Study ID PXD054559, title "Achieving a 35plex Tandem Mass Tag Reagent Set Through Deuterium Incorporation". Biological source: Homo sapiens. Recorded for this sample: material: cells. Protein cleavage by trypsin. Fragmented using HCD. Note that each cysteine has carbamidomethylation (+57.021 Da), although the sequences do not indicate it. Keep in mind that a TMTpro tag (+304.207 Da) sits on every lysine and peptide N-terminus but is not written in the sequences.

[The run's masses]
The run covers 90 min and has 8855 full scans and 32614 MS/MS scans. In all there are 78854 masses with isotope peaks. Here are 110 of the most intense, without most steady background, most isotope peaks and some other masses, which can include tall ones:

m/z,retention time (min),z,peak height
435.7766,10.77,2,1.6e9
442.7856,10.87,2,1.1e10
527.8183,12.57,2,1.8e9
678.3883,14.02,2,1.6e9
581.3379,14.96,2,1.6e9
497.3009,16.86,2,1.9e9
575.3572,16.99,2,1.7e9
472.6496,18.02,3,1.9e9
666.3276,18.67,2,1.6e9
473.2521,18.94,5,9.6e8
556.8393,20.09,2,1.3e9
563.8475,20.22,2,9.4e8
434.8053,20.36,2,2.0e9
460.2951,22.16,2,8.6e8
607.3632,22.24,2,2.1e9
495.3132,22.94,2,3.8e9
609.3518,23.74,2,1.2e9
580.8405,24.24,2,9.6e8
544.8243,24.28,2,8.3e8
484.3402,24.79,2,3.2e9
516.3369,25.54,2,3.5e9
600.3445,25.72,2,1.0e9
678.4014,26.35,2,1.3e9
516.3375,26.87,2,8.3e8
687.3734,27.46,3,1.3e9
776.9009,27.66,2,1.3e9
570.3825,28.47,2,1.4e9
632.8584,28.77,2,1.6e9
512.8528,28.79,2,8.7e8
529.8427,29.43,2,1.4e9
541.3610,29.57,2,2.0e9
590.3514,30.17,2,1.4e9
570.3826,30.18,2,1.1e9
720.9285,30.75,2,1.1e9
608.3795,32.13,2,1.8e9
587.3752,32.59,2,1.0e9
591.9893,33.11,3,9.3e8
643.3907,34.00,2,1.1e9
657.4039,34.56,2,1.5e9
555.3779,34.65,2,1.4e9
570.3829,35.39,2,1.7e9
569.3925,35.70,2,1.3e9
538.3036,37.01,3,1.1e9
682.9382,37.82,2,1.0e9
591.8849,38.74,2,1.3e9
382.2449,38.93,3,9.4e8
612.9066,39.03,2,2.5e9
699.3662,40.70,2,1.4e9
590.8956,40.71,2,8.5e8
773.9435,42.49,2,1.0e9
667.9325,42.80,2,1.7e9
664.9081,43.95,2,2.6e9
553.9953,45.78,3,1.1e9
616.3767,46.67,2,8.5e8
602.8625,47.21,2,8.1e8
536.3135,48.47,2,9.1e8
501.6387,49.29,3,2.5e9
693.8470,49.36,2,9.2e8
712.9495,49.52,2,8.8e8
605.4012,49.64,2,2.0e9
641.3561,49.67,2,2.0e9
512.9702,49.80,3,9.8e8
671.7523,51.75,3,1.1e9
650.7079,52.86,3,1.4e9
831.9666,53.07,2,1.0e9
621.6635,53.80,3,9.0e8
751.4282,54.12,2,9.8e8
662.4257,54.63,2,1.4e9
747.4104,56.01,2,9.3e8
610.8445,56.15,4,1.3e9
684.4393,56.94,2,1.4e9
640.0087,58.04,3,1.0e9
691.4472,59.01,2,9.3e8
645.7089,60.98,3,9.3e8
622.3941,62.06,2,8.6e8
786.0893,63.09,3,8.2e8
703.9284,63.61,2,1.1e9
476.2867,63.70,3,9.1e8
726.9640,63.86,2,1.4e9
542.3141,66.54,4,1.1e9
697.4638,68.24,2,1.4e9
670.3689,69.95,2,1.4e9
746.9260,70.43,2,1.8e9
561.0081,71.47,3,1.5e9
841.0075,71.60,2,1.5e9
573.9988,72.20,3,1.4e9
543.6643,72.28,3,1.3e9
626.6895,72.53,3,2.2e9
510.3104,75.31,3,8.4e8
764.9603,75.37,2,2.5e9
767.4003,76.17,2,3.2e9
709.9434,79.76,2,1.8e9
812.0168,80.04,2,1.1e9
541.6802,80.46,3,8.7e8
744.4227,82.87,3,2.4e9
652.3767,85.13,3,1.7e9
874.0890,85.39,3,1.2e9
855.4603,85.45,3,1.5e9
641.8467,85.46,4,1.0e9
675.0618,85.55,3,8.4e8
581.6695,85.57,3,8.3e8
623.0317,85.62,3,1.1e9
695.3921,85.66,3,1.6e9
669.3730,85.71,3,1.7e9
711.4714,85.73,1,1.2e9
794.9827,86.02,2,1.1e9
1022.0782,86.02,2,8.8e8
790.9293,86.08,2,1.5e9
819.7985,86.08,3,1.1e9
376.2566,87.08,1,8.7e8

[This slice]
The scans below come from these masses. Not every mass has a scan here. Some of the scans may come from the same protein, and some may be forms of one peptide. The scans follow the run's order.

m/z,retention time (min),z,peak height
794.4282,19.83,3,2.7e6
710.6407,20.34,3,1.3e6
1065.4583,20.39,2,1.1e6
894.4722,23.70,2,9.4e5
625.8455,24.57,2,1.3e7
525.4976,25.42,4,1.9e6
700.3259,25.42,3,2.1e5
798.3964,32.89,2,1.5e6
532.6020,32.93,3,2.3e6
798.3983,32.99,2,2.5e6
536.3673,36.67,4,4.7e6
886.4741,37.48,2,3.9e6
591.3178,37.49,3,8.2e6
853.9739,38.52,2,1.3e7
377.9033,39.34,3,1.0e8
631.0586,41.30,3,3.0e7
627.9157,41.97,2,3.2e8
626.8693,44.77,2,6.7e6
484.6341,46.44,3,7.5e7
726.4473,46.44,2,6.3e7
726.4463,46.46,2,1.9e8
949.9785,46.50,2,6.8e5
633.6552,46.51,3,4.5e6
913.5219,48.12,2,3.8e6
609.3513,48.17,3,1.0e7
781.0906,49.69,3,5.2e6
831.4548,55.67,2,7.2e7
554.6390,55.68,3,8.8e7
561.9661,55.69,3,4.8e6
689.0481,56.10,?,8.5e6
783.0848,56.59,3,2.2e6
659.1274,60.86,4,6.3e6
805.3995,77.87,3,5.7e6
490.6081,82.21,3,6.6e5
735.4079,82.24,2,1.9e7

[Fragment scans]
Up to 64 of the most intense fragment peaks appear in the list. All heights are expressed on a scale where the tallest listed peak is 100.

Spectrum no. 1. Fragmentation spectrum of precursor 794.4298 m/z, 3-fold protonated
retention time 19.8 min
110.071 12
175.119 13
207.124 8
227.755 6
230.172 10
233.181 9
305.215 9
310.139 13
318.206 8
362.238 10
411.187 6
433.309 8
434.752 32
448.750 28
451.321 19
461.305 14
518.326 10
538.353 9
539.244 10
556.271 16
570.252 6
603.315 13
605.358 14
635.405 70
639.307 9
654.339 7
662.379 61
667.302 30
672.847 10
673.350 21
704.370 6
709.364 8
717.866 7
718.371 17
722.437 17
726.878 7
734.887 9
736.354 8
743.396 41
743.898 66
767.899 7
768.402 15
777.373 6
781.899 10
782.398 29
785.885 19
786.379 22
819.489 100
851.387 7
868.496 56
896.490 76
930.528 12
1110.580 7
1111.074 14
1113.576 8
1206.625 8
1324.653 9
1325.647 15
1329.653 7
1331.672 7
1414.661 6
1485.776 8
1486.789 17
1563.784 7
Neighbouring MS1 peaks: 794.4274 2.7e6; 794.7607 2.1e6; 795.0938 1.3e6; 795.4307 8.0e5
Fragment matches: 110.07 -> immonium H, 305.22 -> intact tag, 310.14 -> PPD internal, 318.21 -> y(3)^2, 362.24 -> b(1), 411.19 -> PPDT internal, 433.31 -> a(2), 448.75 -> b(7)^2, 451.32 -> y(1), 461.31 -> b(2), 518.33 -> b(3), 538.35 -> y(2), 539.24 -> PPDTQ internal, 570.25 -> PDTQQ internal, 603.32 -> b(10)^2, 605.36 -> b(4), 635.41 -> y(3), 662.38 -> b(5), 667.30 -> PPDTQQ internal, 717.87 -> b(12)^2, 722.44 -> y(4), 734.89 -> y(11)-17^2, 743.40 -> y(11)^2, 743.90 -> y(11)^2 iso1, 781.90 -> b(13)^2, 819.49 -> y(5), 868.50 -> a(7), 896.49 -> b(7), 930.53 -> y(6)-17, 1485.78 -> y(11)
First choice: GVGSGPHPPDTQQPSPSK (near certain, 99%)

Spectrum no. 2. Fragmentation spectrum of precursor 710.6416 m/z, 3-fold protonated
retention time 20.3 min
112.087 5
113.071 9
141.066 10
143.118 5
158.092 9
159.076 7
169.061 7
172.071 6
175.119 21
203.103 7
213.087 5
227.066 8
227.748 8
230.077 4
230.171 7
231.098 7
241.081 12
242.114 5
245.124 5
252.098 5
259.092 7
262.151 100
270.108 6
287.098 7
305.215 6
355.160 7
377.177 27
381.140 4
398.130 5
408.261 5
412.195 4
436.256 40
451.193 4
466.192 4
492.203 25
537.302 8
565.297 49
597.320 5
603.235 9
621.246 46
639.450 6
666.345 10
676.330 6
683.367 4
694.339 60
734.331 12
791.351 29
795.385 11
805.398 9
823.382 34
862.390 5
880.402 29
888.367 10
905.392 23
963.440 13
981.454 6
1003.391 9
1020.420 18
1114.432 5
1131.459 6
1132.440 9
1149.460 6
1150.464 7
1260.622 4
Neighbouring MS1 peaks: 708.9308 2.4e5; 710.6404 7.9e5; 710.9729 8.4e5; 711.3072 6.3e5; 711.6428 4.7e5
Fragment matches: 112.09 -> immonium R-17, 141.07 -> GT-18 internal, 158.09 -> y(1)-17, 159.08 -> GT internal, 172.07 -> NG internal, 175.12 -> y(1), 203.10 -> TE-28 internal, 213.09 -> TE-18 internal, 230.08 -> DN internal, 231.10 -> TE internal, 241.08 -> EE-18 internal, 245.12 -> y(2)-17, 259.09 -> EE internal, 262.15 -> y(2), 287.10 -> DNG internal, 305.22 -> intact tag, 377.18 -> y(3), 408.26 -> a(1), 436.26 -> b(1), 492.20 -> y(4), 537.30 -> a(2), 565.30 -> b(2), 603.24 -> y(5)-18, 621.25 -> y(5), 666.35 -> a(3), 676.33 -> b(3)-18, 694.34 -> b(3), 734.33 -> y(6), 791.35 -> y(7), 795.39 -> a(4), 823.38 -> b(4), 862.39 -> b(5)-18, 880.40 -> b(5), 888.37 -> y(8)-17, 905.39 -> y(8), 963.44 -> b(6)-18, 981.45 -> b(6), 1003.39 -> y(9)-17, 1020.42 -> y(9), 1131.46 -> y(10)-18, 1132.44 -> y(10)-17, 1149.46 -> y(10), 1150.46 -> y(10) iso1
First choice: MEEEGTEDNGLEDDSR (near certain, 99%)

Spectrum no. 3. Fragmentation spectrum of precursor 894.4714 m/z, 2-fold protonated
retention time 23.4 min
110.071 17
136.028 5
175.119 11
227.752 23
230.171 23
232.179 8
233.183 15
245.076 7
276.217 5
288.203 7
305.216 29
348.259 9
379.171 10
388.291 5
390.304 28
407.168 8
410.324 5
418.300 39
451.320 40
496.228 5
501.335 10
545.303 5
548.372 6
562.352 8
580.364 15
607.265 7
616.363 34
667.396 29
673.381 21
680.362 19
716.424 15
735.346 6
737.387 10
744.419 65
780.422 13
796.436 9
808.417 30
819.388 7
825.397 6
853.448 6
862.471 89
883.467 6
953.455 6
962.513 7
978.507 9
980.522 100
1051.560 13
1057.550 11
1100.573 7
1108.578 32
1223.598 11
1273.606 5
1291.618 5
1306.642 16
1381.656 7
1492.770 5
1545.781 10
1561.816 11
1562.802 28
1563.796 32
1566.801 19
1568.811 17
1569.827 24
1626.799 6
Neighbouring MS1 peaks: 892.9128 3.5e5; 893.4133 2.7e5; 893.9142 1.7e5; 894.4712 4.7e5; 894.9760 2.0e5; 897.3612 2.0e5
Fragment matches: 305.22 -> intact tag, 390.30 -> a(1), 418.30 -> b(1), 451.32 -> y(1), 501.34 -> b(2)-64, 562.35 -> y(2)-18, 580.36 -> y(2), 616.36 -> b(3)-64, 667.40 -> y(3), 673.38 -> b(4)-64, 680.36 -> b(3), 737.39 -> b(4), 744.42 -> b(5)-64, 780.42 -> a(5), 796.44 -> y(4), 808.42 -> b(5), 862.47 -> precursor-64^2, 883.47 -> y(5), 962.51 -> y(6)-18, 980.52 -> y(6), 1051.56 -> y(7), 1057.55 -> b(8)-64, 1108.58 -> y(8), 1223.60 -> y(9), 1306.64 -> y(10)-64
First choice: LM(+15.99)DGAPSESEK (near certain, 99%)

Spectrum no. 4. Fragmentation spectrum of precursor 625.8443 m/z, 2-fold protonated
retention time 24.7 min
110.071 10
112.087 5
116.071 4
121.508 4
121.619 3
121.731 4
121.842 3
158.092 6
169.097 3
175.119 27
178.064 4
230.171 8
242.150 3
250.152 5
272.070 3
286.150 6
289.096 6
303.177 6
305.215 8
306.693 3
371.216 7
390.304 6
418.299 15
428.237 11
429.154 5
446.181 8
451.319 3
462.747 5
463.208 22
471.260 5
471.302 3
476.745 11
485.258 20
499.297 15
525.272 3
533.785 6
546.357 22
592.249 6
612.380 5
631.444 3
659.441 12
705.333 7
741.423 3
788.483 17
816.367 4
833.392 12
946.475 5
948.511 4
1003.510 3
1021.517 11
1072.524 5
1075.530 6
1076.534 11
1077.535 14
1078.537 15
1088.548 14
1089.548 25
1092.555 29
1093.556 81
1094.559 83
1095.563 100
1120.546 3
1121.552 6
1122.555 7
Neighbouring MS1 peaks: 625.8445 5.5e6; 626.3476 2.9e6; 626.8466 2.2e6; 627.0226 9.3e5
Fragment matches: 112.09 -> immonium R-17, 158.09 -> y(1)-17, 175.12 -> y(1), 286.15 -> y(2)-17, 303.18 -> y(2), 305.22 -> intact tag, 390.30 -> a(1), 418.30 -> b(1), 446.18 -> y(3)-17, 463.21 -> y(3), 546.36 -> b(2), 592.25 -> y(4), 631.44 -> a(3), 659.44 -> b(3), 705.33 -> y(5), 788.48 -> b(4), 816.37 -> y(6)-17, 833.39 -> y(6), 948.51 -> b(5)
First choice: LQLECQR (near certain, 99%)

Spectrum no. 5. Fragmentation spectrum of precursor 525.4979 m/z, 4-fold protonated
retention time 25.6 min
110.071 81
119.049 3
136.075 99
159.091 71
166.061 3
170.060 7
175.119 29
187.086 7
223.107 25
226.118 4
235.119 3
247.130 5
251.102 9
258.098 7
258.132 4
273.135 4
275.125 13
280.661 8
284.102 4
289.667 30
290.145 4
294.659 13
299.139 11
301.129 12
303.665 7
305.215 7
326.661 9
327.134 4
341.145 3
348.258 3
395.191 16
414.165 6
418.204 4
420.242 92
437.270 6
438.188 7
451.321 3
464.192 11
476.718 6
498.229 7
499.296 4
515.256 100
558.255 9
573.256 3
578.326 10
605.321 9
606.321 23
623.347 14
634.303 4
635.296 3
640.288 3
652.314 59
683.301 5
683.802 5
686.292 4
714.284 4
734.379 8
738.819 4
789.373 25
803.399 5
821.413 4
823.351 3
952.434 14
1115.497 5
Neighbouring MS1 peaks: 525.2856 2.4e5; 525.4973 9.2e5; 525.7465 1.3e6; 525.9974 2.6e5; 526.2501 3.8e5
Fragment matches: 110.07 -> immonium H, 136.08 -> immonium Y, 159.09 -> immonium W, 175.12 -> y(1), 223.11 -> SY-28 internal, 226.12 -> PQ internal, 235.12 -> HP internal, 247.13 -> HH-28 internal, 251.10 -> SY internal, 258.13 -> y(4)^2, 273.14 -> YH-28 internal, 275.13 -> HH internal, 290.15 -> y(2), 299.14 -> YY-28 internal, 301.13 -> YH internal, 305.22 -> intact tag, 326.66 -> y(5)^2, 327.13 -> YY internal, 341.15 -> PQD internal, 395.19 -> y(6)^2, 414.17 -> SYY internal, 418.20 -> y(3), 420.24 -> b(1), 438.19 -> YHH internal, 464.19 -> YYH internal, 476.72 -> y(7)^2, 498.23 -> y(4)-17, 515.26 -> y(4), 558.26 -> y(8)^2, 578.33 -> a(2), 606.32 -> b(2), 634.30 -> y(5)-18, 652.31 -> y(5), 683.30 -> y(10)^2, 683.80 -> y(10)^2 iso1, 734.38 -> b(3), 738.82 -> y(11)-17^2, 789.37 -> y(6), 803.40 -> b(4)-18, 821.41 -> b(4), 952.43 -> y(7), 1115.50 -> y(8)
First choice: DWQSYYYHHPQDR (near certain, 99%)

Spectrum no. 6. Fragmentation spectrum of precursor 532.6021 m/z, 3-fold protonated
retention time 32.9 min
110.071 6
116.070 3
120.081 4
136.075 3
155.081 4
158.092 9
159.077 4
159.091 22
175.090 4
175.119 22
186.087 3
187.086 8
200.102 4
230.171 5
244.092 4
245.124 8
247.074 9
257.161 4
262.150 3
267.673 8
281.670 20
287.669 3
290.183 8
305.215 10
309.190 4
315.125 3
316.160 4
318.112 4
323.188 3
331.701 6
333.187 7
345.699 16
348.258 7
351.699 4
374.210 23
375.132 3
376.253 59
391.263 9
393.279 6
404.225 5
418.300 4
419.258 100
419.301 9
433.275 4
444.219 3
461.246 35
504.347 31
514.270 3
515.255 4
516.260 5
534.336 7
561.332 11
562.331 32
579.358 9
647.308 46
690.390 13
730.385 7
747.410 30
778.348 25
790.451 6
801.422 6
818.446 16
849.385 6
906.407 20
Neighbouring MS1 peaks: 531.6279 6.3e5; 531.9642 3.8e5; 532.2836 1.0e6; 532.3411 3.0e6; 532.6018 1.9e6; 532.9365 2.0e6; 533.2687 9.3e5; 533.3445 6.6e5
Fragment matches: 158.09 -> y(1)-17, 159.08 -> AS internal, 159.09 -> immonium W, 175.12 -> y(1), 186.09 -> QG internal, 200.10 -> AGA internal, 244.09 -> DAG internal, 245.12 -> y(2)-17, 247.07 -> MD internal, 262.15 -> y(2), 305.22 -> intact tag, 316.16 -> y(3)-17, 318.11 -> AMD internal, 333.19 -> y(3), 348.26 -> a(1), 375.13 -> GAMD internal, 376.25 -> b(1), 404.23 -> y(4), 444.22 -> y(5)-17, 461.25 -> y(5), 514.27 -> y(6)-18, 515.26 -> y(6)-17, 534.34 -> a(2), 562.33 -> b(2), 647.31 -> y(7), 690.39 -> b(3), 730.39 -> b(4)-17, 747.41 -> b(4), 778.35 -> y(8), 790.45 -> a(5), 801.42 -> b(5)-17, 818.45 -> b(5), 849.39 -> y(9), 906.41 -> y(10)
First choice: AWQGAMDAGAASR (near certain, 99%)

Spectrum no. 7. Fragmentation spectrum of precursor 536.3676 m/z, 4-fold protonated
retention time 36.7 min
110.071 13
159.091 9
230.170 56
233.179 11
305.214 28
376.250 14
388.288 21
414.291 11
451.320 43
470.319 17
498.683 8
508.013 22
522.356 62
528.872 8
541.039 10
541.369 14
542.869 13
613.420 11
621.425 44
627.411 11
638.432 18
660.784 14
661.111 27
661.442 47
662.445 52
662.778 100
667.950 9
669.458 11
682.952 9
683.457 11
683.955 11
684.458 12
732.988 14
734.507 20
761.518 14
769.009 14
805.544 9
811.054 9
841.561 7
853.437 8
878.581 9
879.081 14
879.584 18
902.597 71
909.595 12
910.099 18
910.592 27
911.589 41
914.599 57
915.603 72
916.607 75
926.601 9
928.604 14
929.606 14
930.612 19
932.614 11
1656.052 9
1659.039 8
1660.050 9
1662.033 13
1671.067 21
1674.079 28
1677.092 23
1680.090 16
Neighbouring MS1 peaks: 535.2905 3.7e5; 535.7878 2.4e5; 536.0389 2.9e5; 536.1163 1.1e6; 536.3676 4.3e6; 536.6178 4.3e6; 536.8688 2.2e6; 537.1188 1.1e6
Fragment matches: 305.21 -> intact tag, 376.25 -> b(1), 414.29 -> b(3)^3, 451.32 -> y(1), 470.32 -> b(5)^3, 508.01 -> b(6)^3, 522.36 -> y(2), 541.04 -> b(7)^3, 541.37 -> b(7)^3 iso1, 621.43 -> y(3), 667.95 -> y(7)^2, 669.46 -> b(4)^2, 734.51 -> y(4), 761.52 -> b(6)^2, 805.54 -> y(5), 811.05 -> b(7)^2, 902.60 -> y(6)
First choice: AKKPALVAK (near certain, 99%)

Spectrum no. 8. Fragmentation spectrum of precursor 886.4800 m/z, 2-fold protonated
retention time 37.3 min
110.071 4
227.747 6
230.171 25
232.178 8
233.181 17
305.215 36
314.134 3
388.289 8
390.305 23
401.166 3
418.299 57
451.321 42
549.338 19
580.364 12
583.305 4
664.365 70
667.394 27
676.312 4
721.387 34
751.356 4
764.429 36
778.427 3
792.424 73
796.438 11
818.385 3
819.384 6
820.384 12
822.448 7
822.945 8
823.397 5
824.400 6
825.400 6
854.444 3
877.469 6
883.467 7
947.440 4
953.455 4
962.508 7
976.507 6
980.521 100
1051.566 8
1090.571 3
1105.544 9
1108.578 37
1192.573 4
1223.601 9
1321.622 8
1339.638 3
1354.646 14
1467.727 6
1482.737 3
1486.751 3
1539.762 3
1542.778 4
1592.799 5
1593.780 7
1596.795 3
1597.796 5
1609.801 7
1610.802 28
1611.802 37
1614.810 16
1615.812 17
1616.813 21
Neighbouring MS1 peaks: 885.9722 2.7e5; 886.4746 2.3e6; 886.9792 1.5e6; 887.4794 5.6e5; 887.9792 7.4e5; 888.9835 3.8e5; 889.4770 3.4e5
Compared with scan 3, this peptide measures about 15.98 Da lighter. Recurring here: that scan's y(2), y(3), y(4), y(5), y(6), y(7), y(8) and y(9). Moved by the same mass: scan 3's b(3) to 664.37, b(4) to 721.39, b(5) to 792.42.
Fragment matches: 305.22 -> intact tag, 314.13 -> PSE internal, 390.31 -> a(1), 401.17 -> PSES internal, 418.30 -> b(1), 451.32 -> y(1), 549.34 -> b(2), 580.36 -> y(2), 664.37 -> b(3), 667.39 -> y(3), 721.39 -> b(4), 764.43 -> a(5), 778.43 -> y(4)-18, 792.42 -> b(5), 796.44 -> y(4), 877.47 -> precursor-18^2, 883.47 -> y(5), 962.51 -> y(6)-18, 976.51 -> b(7), 980.52 -> y(6), 1051.57 -> y(7), 1090.57 -> y(8)-18, 1105.54 -> b(8), 1108.58 -> y(8), 1192.57 -> b(9), 1223.60 -> y(9), 1321.62 -> b(10), 1354.65 -> y(10)
First choice: LMDGAPSESEK (very likely, 90%)

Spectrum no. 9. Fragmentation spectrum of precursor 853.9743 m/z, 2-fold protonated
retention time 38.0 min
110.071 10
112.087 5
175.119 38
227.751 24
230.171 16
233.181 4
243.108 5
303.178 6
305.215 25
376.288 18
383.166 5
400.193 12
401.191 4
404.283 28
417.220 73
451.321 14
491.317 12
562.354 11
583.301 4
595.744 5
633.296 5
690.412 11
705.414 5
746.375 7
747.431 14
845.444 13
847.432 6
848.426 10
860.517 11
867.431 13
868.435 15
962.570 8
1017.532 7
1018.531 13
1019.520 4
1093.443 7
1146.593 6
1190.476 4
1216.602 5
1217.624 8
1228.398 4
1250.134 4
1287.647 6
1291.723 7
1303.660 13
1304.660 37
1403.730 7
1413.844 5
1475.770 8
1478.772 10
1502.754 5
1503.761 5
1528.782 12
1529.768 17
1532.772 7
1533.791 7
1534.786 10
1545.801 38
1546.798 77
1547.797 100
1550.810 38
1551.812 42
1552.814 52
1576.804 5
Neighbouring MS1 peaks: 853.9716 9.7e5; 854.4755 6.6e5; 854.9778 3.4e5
Fragment matches: 112.09 -> immonium R-17, 175.12 -> y(1), 303.18 -> y(2), 305.22 -> intact tag, 376.29 -> a(1), 400.19 -> y(3)-17, 404.28 -> b(1), 417.22 -> y(3), 491.32 -> b(2), 562.35 -> b(3), 633.30 -> y(5), 690.41 -> b(4), 746.38 -> y(6), 747.43 -> b(5), 847.43 -> y(7), 860.52 -> b(6), 1017.53 -> y(9), 1303.66 -> y(12)
First choice: VSAQGITLTDNQR (near certain, 99%)

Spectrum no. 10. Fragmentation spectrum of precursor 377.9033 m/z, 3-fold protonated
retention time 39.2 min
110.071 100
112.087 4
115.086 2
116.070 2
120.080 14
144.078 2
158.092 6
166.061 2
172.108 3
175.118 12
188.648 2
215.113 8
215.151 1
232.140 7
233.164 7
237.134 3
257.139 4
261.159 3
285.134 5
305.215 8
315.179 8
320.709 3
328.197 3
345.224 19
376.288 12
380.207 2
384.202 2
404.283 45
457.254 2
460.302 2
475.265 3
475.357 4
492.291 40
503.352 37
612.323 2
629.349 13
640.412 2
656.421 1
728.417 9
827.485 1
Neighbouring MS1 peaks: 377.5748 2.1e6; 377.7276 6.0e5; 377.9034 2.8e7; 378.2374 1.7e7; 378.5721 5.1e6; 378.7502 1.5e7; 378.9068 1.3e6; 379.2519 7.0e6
Fragment matches: 110.07 -> immonium H, 112.09 -> immonium R-17, 120.08 -> immonium F, 158.09 -> y(1)-17, 175.12 -> y(1), 215.11 -> y(2)-17, 232.14 -> y(2), 233.16 -> FL-28 internal, 237.13 -> VH internal, 257.14 -> HF-28 internal, 261.16 -> FL internal, 285.13 -> HF internal, 305.22 -> intact tag, 315.18 -> y(5)^2, 320.71 -> b(3)^2, 328.20 -> y(3)-17, 345.22 -> y(3), 376.29 -> a(1), 384.20 -> VHF internal, 404.28 -> b(1), 475.27 -> y(4)-17, 475.36 -> a(2), 492.29 -> y(4), 503.35 -> b(2), 612.32 -> y(5)-17, 629.35 -> y(5), 640.41 -> b(3), 728.42 -> y(6)
First choice: VVHFLGR (near certain, 99%)

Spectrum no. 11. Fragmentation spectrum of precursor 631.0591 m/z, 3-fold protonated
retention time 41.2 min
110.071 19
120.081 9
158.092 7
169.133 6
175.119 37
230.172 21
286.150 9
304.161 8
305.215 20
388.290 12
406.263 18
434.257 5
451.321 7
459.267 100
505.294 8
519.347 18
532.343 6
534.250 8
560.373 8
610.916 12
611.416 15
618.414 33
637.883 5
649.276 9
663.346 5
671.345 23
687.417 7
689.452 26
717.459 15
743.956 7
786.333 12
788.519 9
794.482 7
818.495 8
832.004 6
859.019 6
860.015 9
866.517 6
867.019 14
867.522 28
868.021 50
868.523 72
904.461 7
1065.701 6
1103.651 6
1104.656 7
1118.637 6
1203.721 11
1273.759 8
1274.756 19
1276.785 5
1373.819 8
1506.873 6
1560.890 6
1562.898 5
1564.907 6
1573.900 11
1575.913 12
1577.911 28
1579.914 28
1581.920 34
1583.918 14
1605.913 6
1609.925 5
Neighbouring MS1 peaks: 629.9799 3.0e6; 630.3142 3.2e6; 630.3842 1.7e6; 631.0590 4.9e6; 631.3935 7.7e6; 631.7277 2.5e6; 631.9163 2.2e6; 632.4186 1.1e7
Fragment matches: 158.09 -> y(1)-17, 175.12 -> y(1), 286.15 -> y(2)-17, 305.22 -> intact tag, 406.26 -> b(1), 459.27 -> y(4), 519.35 -> b(2), 610.92 -> b(6)^2, 611.42 -> b(6)^2 iso1, 618.41 -> b(3), 671.35 -> y(6), 689.45 -> b(4), 788.52 -> b(5), 859.02 -> b(11)^2, 1103.65 -> y(7), 1104.66 -> y(7) iso1, 1273.76 -> y(9)
First choice: TLVAVKPDGVQR (near certain, 99%)

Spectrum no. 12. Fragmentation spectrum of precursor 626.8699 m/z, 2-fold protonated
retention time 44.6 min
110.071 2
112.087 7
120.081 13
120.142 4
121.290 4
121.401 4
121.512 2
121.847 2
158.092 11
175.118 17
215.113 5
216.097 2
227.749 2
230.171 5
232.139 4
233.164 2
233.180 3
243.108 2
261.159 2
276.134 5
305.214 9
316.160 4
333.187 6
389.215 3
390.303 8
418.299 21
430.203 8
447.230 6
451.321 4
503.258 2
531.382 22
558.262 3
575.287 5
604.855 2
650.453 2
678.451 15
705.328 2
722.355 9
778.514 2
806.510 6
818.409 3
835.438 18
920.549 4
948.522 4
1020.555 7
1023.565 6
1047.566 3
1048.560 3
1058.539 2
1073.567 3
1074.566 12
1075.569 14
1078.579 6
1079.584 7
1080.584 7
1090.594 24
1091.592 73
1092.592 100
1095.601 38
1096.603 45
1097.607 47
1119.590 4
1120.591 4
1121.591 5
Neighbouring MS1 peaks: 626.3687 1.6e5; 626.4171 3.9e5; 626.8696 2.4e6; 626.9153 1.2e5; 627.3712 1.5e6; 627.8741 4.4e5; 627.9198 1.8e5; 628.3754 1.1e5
Fragment matches: 112.09 -> immonium R-17, 120.08 -> immonium F, 158.09 -> y(1)-17, 175.12 -> y(1), 215.11 -> y(2)-17, 232.14 -> y(2), 305.21 -> intact tag, 316.16 -> y(3)-17, 333.19 -> y(3), 389.22 -> LFQ internal, 390.30 -> a(1), 418.30 -> b(1), 430.20 -> y(4)-17, 447.23 -> y(4), 503.26 -> LFQN internal, 531.38 -> b(2), 558.26 -> y(5)-17, 575.29 -> y(5), 650.45 -> a(3), 678.45 -> b(3), 705.33 -> y(6)-17, 722.36 -> y(6), 778.51 -> a(4), 806.51 -> b(4), 818.41 -> y(7)-17, 835.44 -> y(7), 920.55 -> b(5)
First choice: ILFQNTGR (near certain, 99%)

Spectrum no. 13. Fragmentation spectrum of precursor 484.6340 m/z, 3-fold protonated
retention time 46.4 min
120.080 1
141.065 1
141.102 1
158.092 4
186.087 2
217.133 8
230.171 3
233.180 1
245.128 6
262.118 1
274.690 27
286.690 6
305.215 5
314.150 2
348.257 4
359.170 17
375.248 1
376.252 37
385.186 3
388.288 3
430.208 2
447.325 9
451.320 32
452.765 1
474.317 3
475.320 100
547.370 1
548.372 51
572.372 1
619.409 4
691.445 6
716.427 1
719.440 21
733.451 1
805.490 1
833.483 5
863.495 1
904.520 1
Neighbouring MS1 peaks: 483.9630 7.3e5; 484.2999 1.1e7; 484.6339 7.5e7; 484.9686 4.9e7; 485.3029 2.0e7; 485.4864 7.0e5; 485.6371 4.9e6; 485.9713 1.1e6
Fragment matches: 120.08 -> immonium F, 158.09 -> NA-28 internal, 186.09 -> NA internal, 217.13 -> PF-28 internal, 245.13 -> PF internal, 262.12 -> FN internal, 274.69 -> y(2)^2, 305.22 -> intact tag, 348.26 -> a(1), 359.17 -> PFN internal, 376.25 -> b(1), 430.21 -> PFNA internal, 447.33 -> a(2), 451.32 -> y(1), 475.32 -> b(2), 548.37 -> y(2), 572.37 -> b(3), 619.41 -> y(3), 691.45 -> a(4), 716.43 -> y(4)-17, 719.44 -> b(4), 733.45 -> y(4), 805.49 -> a(5), 833.48 -> b(5), 863.50 -> y(5)-17, 904.52 -> b(6)
First choice: AVPFNAPK (near certain, 99%)

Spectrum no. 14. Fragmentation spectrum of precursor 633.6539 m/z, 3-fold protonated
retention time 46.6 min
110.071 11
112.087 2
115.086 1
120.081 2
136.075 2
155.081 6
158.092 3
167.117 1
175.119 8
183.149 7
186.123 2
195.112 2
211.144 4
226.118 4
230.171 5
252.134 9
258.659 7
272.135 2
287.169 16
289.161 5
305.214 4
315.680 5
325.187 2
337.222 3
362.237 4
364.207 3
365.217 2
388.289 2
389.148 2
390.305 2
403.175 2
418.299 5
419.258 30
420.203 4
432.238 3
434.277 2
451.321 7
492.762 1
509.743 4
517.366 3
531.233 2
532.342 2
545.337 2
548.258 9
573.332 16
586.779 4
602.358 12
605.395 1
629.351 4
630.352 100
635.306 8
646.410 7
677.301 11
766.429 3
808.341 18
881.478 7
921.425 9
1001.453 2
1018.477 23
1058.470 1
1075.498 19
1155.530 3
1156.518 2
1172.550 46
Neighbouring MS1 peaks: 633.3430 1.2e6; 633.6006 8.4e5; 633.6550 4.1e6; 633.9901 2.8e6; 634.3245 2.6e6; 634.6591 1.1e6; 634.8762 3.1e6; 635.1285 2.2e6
Fragment matches: 112.09 -> immonium R-17, 155.08 -> GP internal, 158.09 -> y(1)-17, 167.12 -> PP-28 internal, 175.12 -> y(1), 183.15 -> PL-28 internal, 195.11 -> PP internal, 211.14 -> PL internal, 252.13 -> GPP internal, 272.14 -> y(3)-17, 289.16 -> y(3), 305.21 -> intact tag, 362.24 -> b(1), 365.22 -> PGPL internal, 389.15 -> MEQ internal, 403.18 -> y(4)-17, 419.26 -> b(2), 420.20 -> y(4), 509.74 -> y(9)^2, 531.23 -> y(5)-17, 545.34 -> a(4), 548.26 -> y(5), 573.33 -> b(4), 586.78 -> y(11)^2, 602.36 -> a(5), 630.35 -> b(5), 635.31 -> y(12)^2, 677.30 -> y(6), 808.34 -> y(7), 881.48 -> b(8), 921.43 -> y(8), 1001.45 -> y(9)-17, 1018.48 -> y(9), 1058.47 -> y(10)-17, 1075.50 -> y(10), 1155.53 -> y(11)-17, 1172.55 -> y(11)
First choice: GGPGGPPGPLMEQMGGR (near certain, 99%)

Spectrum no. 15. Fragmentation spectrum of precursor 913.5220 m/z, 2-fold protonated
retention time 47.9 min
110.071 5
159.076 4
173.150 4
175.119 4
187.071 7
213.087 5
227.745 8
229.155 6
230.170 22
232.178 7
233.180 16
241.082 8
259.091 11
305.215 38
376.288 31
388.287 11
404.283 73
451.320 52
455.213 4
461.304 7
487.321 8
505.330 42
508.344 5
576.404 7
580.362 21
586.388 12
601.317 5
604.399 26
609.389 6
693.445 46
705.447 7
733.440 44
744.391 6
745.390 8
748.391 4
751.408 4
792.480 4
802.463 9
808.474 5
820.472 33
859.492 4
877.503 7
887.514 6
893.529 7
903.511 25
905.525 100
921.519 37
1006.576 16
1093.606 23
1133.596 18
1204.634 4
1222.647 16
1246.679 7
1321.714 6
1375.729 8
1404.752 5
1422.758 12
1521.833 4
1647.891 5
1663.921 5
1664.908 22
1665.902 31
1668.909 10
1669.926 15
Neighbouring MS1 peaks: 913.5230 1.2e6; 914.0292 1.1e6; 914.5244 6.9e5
Fragment matches: 213.09 -> PD internal, 305.22 -> intact tag, 376.29 -> a(1), 404.28 -> b(1), 451.32 -> y(1), 455.21 -> PDLE internal, 487.32 -> b(2)-18, 505.33 -> b(2), 576.40 -> a(3), 580.36 -> y(2), 586.39 -> b(3)-18, 604.40 -> b(3), 693.45 -> y(3), 705.45 -> a(4), 733.44 -> b(4), 792.48 -> a(5), 802.46 -> b(5)-18, 808.47 -> y(4), 820.47 -> b(5), 887.51 -> y(5)-18, 893.53 -> a(6), 903.51 -> b(6)-18, 905.53 -> y(5), 921.52 -> b(6), 1006.58 -> y(6), 1093.61 -> y(7), 1133.60 -> b(8), 1204.63 -> y(8)-18, 1222.65 -> y(8), 1246.68 -> b(9), 1321.71 -> y(9), 1375.73 -> b(10), 1404.75 -> y(10)-18, 1422.76 -> y(10)
First choice: VTVESTPDLEK (near certain, 99%)

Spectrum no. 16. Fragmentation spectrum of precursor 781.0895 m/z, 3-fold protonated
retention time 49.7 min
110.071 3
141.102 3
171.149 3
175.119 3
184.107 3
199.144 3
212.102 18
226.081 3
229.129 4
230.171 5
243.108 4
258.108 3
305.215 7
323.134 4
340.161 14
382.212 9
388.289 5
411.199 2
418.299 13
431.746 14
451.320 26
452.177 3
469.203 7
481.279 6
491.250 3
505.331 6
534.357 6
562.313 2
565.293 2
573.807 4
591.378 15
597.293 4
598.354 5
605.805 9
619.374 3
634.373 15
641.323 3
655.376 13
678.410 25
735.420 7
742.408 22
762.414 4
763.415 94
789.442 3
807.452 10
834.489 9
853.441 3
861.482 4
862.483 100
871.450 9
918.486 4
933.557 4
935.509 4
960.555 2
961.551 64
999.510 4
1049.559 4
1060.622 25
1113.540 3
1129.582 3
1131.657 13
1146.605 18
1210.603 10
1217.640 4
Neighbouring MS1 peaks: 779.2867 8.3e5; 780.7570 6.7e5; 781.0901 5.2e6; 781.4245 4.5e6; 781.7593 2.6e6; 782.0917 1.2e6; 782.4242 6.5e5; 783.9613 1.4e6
Fragment matches: 171.15 -> VV-28 internal, 184.11 -> PN-28 internal, 199.14 -> VV internal, 212.10 -> PN internal, 243.11 -> NQ internal, 258.11 -> QE internal, 305.22 -> intact tag, 340.16 -> PNQ internal, 411.20 -> APNQ internal, 418.30 -> b(1), 451.32 -> y(1), 469.20 -> PNQE internal, 491.25 -> y(6)-18^2, 505.33 -> b(2), 534.36 -> y(2)-64, 573.81 -> y(8)-64^2, 591.38 -> y(3)-64, 597.29 -> y(8)-17^2, 598.35 -> y(2), 605.81 -> y(8)^2, 634.37 -> b(3), 641.32 -> y(9)^2, 655.38 -> y(3), 678.41 -> y(4)-64, 735.42 -> a(4), 742.41 -> y(4), 763.42 -> b(4), 807.45 -> y(5)-64, 834.49 -> a(5), 853.44 -> y(5)-18, 862.48 -> b(5), 871.45 -> y(5), 933.56 -> a(6), 935.51 -> y(6)-64, 961.55 -> b(6), 999.51 -> y(6), 1049.56 -> y(7)-64, 1060.62 -> b(7), 1131.66 -> b(8), 1146.61 -> y(8)-64, 1210.60 -> y(8), 1217.64 -> y(9)-64
First choice: LSEEVVVAPNQESGM(+15.99)K (near certain, 99%)

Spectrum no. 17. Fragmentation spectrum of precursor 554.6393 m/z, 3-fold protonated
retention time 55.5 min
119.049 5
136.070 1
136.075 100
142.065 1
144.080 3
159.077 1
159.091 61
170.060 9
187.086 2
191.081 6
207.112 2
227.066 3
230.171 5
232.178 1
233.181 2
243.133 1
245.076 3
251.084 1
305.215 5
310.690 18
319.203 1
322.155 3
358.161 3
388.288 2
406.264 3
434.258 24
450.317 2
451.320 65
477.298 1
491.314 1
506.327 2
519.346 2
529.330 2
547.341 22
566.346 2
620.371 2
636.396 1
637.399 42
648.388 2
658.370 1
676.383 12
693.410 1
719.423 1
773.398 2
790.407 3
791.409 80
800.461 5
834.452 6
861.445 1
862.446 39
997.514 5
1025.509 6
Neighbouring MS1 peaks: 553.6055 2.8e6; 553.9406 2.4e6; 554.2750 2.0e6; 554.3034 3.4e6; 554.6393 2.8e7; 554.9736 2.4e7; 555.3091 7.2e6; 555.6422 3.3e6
Fragment matches: 136.08 -> immonium Y, 159.09 -> immonium W, 227.07 -> ED-18 internal, 243.13 -> LE internal, 245.08 -> ED internal, 305.22 -> intact tag, 310.69 -> y(2)-17^2, 319.20 -> y(2)^2, 358.16 -> LED internal, 406.26 -> a(1), 434.26 -> b(1), 451.32 -> y(1), 519.35 -> a(2), 529.33 -> b(2)-18, 547.34 -> b(2), 620.37 -> y(2)-17, 637.40 -> y(2), 648.39 -> a(3), 658.37 -> b(3)-18, 676.38 -> b(3), 773.40 -> b(4)-18, 791.41 -> b(4), 800.46 -> y(3), 834.45 -> a(5), 862.45 -> b(5), 997.51 -> a(6), 1025.51 -> b(6)
First choice: ELEDAYWK (near certain, 99%)

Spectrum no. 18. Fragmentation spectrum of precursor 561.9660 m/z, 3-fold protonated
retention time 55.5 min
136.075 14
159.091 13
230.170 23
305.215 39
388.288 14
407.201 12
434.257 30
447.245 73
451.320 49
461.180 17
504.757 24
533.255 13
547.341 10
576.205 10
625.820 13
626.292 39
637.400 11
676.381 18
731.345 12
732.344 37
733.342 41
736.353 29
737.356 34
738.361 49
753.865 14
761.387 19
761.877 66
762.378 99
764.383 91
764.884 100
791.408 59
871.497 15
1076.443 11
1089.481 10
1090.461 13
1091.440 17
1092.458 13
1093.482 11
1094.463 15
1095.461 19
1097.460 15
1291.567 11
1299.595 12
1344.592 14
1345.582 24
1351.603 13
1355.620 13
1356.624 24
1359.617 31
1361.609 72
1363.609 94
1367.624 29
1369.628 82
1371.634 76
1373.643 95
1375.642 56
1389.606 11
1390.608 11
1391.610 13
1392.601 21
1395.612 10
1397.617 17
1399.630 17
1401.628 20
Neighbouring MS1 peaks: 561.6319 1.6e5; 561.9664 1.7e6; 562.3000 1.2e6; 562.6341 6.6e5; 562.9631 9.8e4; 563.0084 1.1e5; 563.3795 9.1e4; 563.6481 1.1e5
Fragment matches: 136.08 -> immonium Y, 159.09 -> immonium W, 305.22 -> intact tag, 434.26 -> b(1), 451.32 -> y(1), 504.76 -> y(5)^2, 547.34 -> b(2), 625.82 -> y(7)^2, 637.40 -> y(2), 676.38 -> b(3), 871.50 -> y(4)
First choice: ELEDAYWK + a sodium ion in place of a proton (+21.982 Da) (site open) (toss-up, 40%)

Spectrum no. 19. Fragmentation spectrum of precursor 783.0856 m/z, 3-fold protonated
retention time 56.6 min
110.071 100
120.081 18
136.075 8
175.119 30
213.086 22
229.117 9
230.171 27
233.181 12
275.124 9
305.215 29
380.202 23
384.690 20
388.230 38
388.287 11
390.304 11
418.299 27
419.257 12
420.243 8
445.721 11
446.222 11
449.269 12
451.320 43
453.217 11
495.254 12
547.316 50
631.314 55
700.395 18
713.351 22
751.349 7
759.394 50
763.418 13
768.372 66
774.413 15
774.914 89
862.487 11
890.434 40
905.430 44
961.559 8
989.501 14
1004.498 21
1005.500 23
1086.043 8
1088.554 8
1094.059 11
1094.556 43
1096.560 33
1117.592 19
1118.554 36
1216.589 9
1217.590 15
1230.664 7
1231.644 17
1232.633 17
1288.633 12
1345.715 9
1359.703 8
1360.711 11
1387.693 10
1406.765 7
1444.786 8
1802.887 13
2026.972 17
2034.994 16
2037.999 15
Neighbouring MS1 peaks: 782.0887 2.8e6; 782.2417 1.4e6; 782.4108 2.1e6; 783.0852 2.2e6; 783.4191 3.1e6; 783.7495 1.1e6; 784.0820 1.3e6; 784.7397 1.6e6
Fragment matches: 305.22 -> intact tag, 390.30 -> a(1), 418.30 -> b(1), 451.32 -> y(1), 763.42 -> b(4), 862.49 -> b(5), 961.56 -> b(6), 1005.50 -> y(6), 1216.59 -> y(8)
First choice: LSEEVVVAPNQESGMK with a sodium ion in place of a proton (+21.982 Da); the site is not settled (toss-up, 40%)

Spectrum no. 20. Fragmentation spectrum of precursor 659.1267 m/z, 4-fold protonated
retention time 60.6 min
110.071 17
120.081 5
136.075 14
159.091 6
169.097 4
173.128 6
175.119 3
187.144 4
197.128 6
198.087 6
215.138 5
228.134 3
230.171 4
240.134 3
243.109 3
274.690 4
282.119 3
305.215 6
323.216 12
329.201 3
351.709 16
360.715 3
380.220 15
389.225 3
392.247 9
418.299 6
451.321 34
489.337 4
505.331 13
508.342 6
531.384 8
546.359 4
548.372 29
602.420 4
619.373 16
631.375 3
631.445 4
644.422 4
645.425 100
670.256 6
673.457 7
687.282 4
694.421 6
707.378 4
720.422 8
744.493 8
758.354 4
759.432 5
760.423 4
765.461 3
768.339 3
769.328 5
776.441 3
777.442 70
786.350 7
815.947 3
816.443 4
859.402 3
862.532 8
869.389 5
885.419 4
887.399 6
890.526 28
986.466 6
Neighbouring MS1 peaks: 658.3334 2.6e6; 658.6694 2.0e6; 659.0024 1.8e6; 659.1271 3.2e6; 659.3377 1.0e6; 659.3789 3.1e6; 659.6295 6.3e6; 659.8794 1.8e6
Fragment matches: 110.07 -> immonium H, 136.08 -> immonium Y, 187.14 -> IT-28 internal, 197.13 -> VP internal, 215.14 -> IT internal, 228.13 -> LN internal, 243.11 -> QN internal, 274.69 -> y(2)^2, 282.12 -> GSH internal, 305.22 -> intact tag, 323.22 -> y(3)^2, 392.25 -> b(1), 451.32 -> y(1), 505.33 -> b(2), 548.37 -> y(2), 619.37 -> b(3), 645.43 -> y(3), 707.38 -> y(10)-17^2, 720.42 -> b(4), 744.49 -> y(4), 759.43 -> b(5)-18, 777.44 -> b(5), 815.95 -> y(12)^2, 816.44 -> y(12)^2 iso1, 862.53 -> a(6), 890.53 -> b(6)
First choice: SLNTGIITVQNYGSHVPPK (near certain, 99%)

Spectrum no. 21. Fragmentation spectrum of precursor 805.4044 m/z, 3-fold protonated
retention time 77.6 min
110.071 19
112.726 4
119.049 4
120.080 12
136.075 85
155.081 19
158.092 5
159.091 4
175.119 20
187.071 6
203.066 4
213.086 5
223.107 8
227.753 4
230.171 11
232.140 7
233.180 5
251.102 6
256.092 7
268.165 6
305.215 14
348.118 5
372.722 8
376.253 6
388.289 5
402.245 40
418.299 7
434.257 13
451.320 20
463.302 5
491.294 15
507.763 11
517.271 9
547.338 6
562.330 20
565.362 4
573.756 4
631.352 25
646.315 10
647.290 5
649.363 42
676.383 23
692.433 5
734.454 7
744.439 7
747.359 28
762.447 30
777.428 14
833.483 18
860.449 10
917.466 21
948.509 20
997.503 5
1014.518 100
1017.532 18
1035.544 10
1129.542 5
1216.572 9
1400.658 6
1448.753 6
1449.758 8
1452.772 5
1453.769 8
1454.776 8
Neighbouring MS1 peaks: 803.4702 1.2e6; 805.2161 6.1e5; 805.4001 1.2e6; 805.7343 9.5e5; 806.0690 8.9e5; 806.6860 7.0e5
Fragment matches: 136.08 -> immonium Y, 155.08 -> PG internal, 158.09 -> y(1)-17, 159.09 -> immonium W, 175.12 -> y(1), 187.07 -> AD internal, 203.07 -> DS internal, 213.09 -> DP internal, 223.11 -> SY-28 internal, 232.14 -> y(2), 251.10 -> SY internal, 268.17 -> PGL internal, 305.22 -> intact tag, 402.25 -> y(4), 463.30 -> a(1), 491.29 -> b(1), 507.76 -> y(10)^2, 517.27 -> y(5), 562.33 -> b(2), 631.35 -> b(3)-18, 646.32 -> y(6), 649.36 -> b(3), 734.45 -> a(4), 744.44 -> b(4)-18, 747.36 -> y(7), 762.45 -> b(4), 833.48 -> b(5), 860.45 -> y(8), 917.47 -> y(9), 948.51 -> b(6), 997.50 -> y(10)-17, 1014.52 -> y(10), 1017.53 -> b(7)-18, 1035.54 -> b(7), 1129.54 -> y(11), 1216.57 -> y(12), 1400.66 -> b(10)
First choice: WASLADSYSDPGLTEDGLGR (very likely, 90%)

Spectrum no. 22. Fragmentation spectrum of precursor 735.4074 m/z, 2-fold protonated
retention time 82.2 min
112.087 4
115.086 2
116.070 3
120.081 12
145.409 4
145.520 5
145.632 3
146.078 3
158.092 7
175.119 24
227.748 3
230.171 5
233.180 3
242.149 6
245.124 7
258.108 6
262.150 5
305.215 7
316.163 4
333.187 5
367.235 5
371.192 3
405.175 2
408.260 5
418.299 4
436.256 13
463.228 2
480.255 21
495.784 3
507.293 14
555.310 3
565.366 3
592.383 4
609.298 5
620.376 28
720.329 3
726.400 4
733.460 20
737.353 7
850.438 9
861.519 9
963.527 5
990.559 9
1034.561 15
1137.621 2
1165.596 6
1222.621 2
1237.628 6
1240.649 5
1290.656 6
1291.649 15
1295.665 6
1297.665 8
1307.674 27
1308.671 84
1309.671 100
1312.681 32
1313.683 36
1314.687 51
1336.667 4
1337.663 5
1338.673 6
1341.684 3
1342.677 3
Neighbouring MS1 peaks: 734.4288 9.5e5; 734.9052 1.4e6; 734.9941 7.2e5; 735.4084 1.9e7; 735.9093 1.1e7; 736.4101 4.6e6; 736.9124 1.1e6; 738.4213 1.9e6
Fragment matches: 112.09 -> immonium R-17, 120.08 -> immonium F, 158.09 -> y(1)-17, 175.12 -> y(1), 245.12 -> y(2)-17, 262.15 -> y(2), 305.22 -> intact tag, 316.16 -> y(3)-17, 333.19 -> y(3), 371.19 -> LQE internal, 405.18 -> QEF internal, 408.26 -> a(1), 436.26 -> b(1), 463.23 -> y(4)-17, 480.26 -> y(4), 507.29 -> b(2), 592.38 -> a(3), 609.30 -> y(5), 620.38 -> b(3), 720.33 -> y(6)-17, 726.40 -> precursor-18^2, 733.46 -> b(4), 737.35 -> y(6), 850.44 -> y(7), 861.52 -> b(5), 963.53 -> y(8), 990.56 -> b(6), 1034.56 -> y(9), 1137.62 -> b(7)
First choice: MALLQEFASR (near certain, 99%)

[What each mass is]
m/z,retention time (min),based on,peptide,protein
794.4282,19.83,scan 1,GVGSGPHPPDTQQPSPSK,TNS3
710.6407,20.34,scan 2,MEEEGTEDNGLEDDSR,SAFB2
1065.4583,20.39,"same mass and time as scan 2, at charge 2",MEEEGTEDNGLEDDSR,SAFB2
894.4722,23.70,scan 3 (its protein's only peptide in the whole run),LM(+15.99)DGAPSESEK,SMYD3 (rests on one peptide)
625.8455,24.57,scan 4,LQLECQR,SAFB2
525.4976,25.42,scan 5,DWQSYYYHHPQDR,HNRNPUL2
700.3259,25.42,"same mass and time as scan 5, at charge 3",DWQSYYYHHPQDR,HNRNPUL2
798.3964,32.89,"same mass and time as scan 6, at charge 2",AWQGAMDAGAASR,SAFB2
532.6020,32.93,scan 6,AWQGAMDAGAASR,SAFB2
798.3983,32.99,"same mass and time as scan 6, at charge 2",AWQGAMDAGAASR,SAFB2
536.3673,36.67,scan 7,AKKPALVAK,EEF1D (or a close relative)
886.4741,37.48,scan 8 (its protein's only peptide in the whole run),LMDGAPSESEK,SMYD3 (rests on one peptide)
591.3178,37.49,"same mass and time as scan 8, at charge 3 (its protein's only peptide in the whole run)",LMDGAPSESEK,SMYD3 (rests on one peptide)
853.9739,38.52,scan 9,VSAQGITLTDNQR,TNS3 (or a close relative)
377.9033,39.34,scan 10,VVHFLGR,GYG1
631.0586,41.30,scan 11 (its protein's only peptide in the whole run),TLVAVKPDGVQR,NME4 (rests on one peptide)
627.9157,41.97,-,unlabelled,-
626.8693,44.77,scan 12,ILFQNTGR,CEP170B
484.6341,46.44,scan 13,AVPFNAPK,CCDC124
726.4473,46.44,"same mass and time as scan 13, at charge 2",AVPFNAPK,CCDC124
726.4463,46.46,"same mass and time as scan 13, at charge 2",AVPFNAPK,CCDC124
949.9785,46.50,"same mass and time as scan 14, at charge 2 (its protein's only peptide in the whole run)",GGPGGPPGPLMEQMGGR,EWSR1 (rests on one peptide)
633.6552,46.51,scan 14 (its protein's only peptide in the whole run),GGPGGPPGPLMEQMGGR,EWSR1 (rests on one peptide)
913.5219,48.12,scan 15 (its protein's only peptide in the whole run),VTVESTPDLEK,MAP7 (rests on one peptide)
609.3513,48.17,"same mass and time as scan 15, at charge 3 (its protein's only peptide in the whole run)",VTVESTPDLEK,MAP7 (rests on one peptide)
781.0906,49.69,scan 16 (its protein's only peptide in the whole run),LSEEVVVAPNQESGM(+15.99)K,ZC3H14 (rests on one peptide)
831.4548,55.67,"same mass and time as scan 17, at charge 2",ELEDAYWK,CCDC124
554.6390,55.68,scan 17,ELEDAYWK,CCDC124
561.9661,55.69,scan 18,"ELEDAYWK plus a sodium ion in place of a proton (+21.982 Da), site not determined (only a guess)","CCDC124, if the peptide is right"
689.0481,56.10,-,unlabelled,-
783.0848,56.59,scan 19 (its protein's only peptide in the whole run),LSEEVVVAPNQESGMK + a sodium ion in place of a proton (+21.982 Da) (site open) (only a guess),"ZC3H14, if the peptide is right (rests on one peptide)"
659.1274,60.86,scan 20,SLNTGIITVQNYGSHVPPK,ADAM10
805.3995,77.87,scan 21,WASLADSYSDPGLTEDGLGR,CEP170B
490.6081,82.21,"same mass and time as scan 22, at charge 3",MALLQEFASR,CEP170B
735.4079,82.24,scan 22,MALLQEFASR,CEP170B

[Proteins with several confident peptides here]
- Scans 1 and 9: 2 peptides of Tensin-3 (TNS3, Q68CZ2). These scans cover residues 646-663 and 1353-1365 of its 1445 residues. 1 of the peptides could also come from a close relative.
- Scans 2, 4 and 6: 3 peptides of Scaffold attachment factor B2 (SAFB2, Q14151). These scans cover residues 95-110, 668-674 and 861-873 of its 953 residues.
- Scans 12, 21 and 22: 3 peptides of Centrosomal protein of 170 kDa protein B (CEP170B, Q9Y4F5). These scans cover residues 628-637, 665-684 and 1460-1467 of its 1589 residues.
- Scans 13 and 17: 2 peptides of Coiled-coil domain-containing protein 124 (CCDC124, Q96CT7). These scans cover residues 33-40 and 216-223 of its 223 residues. Scan 18 may belong here too.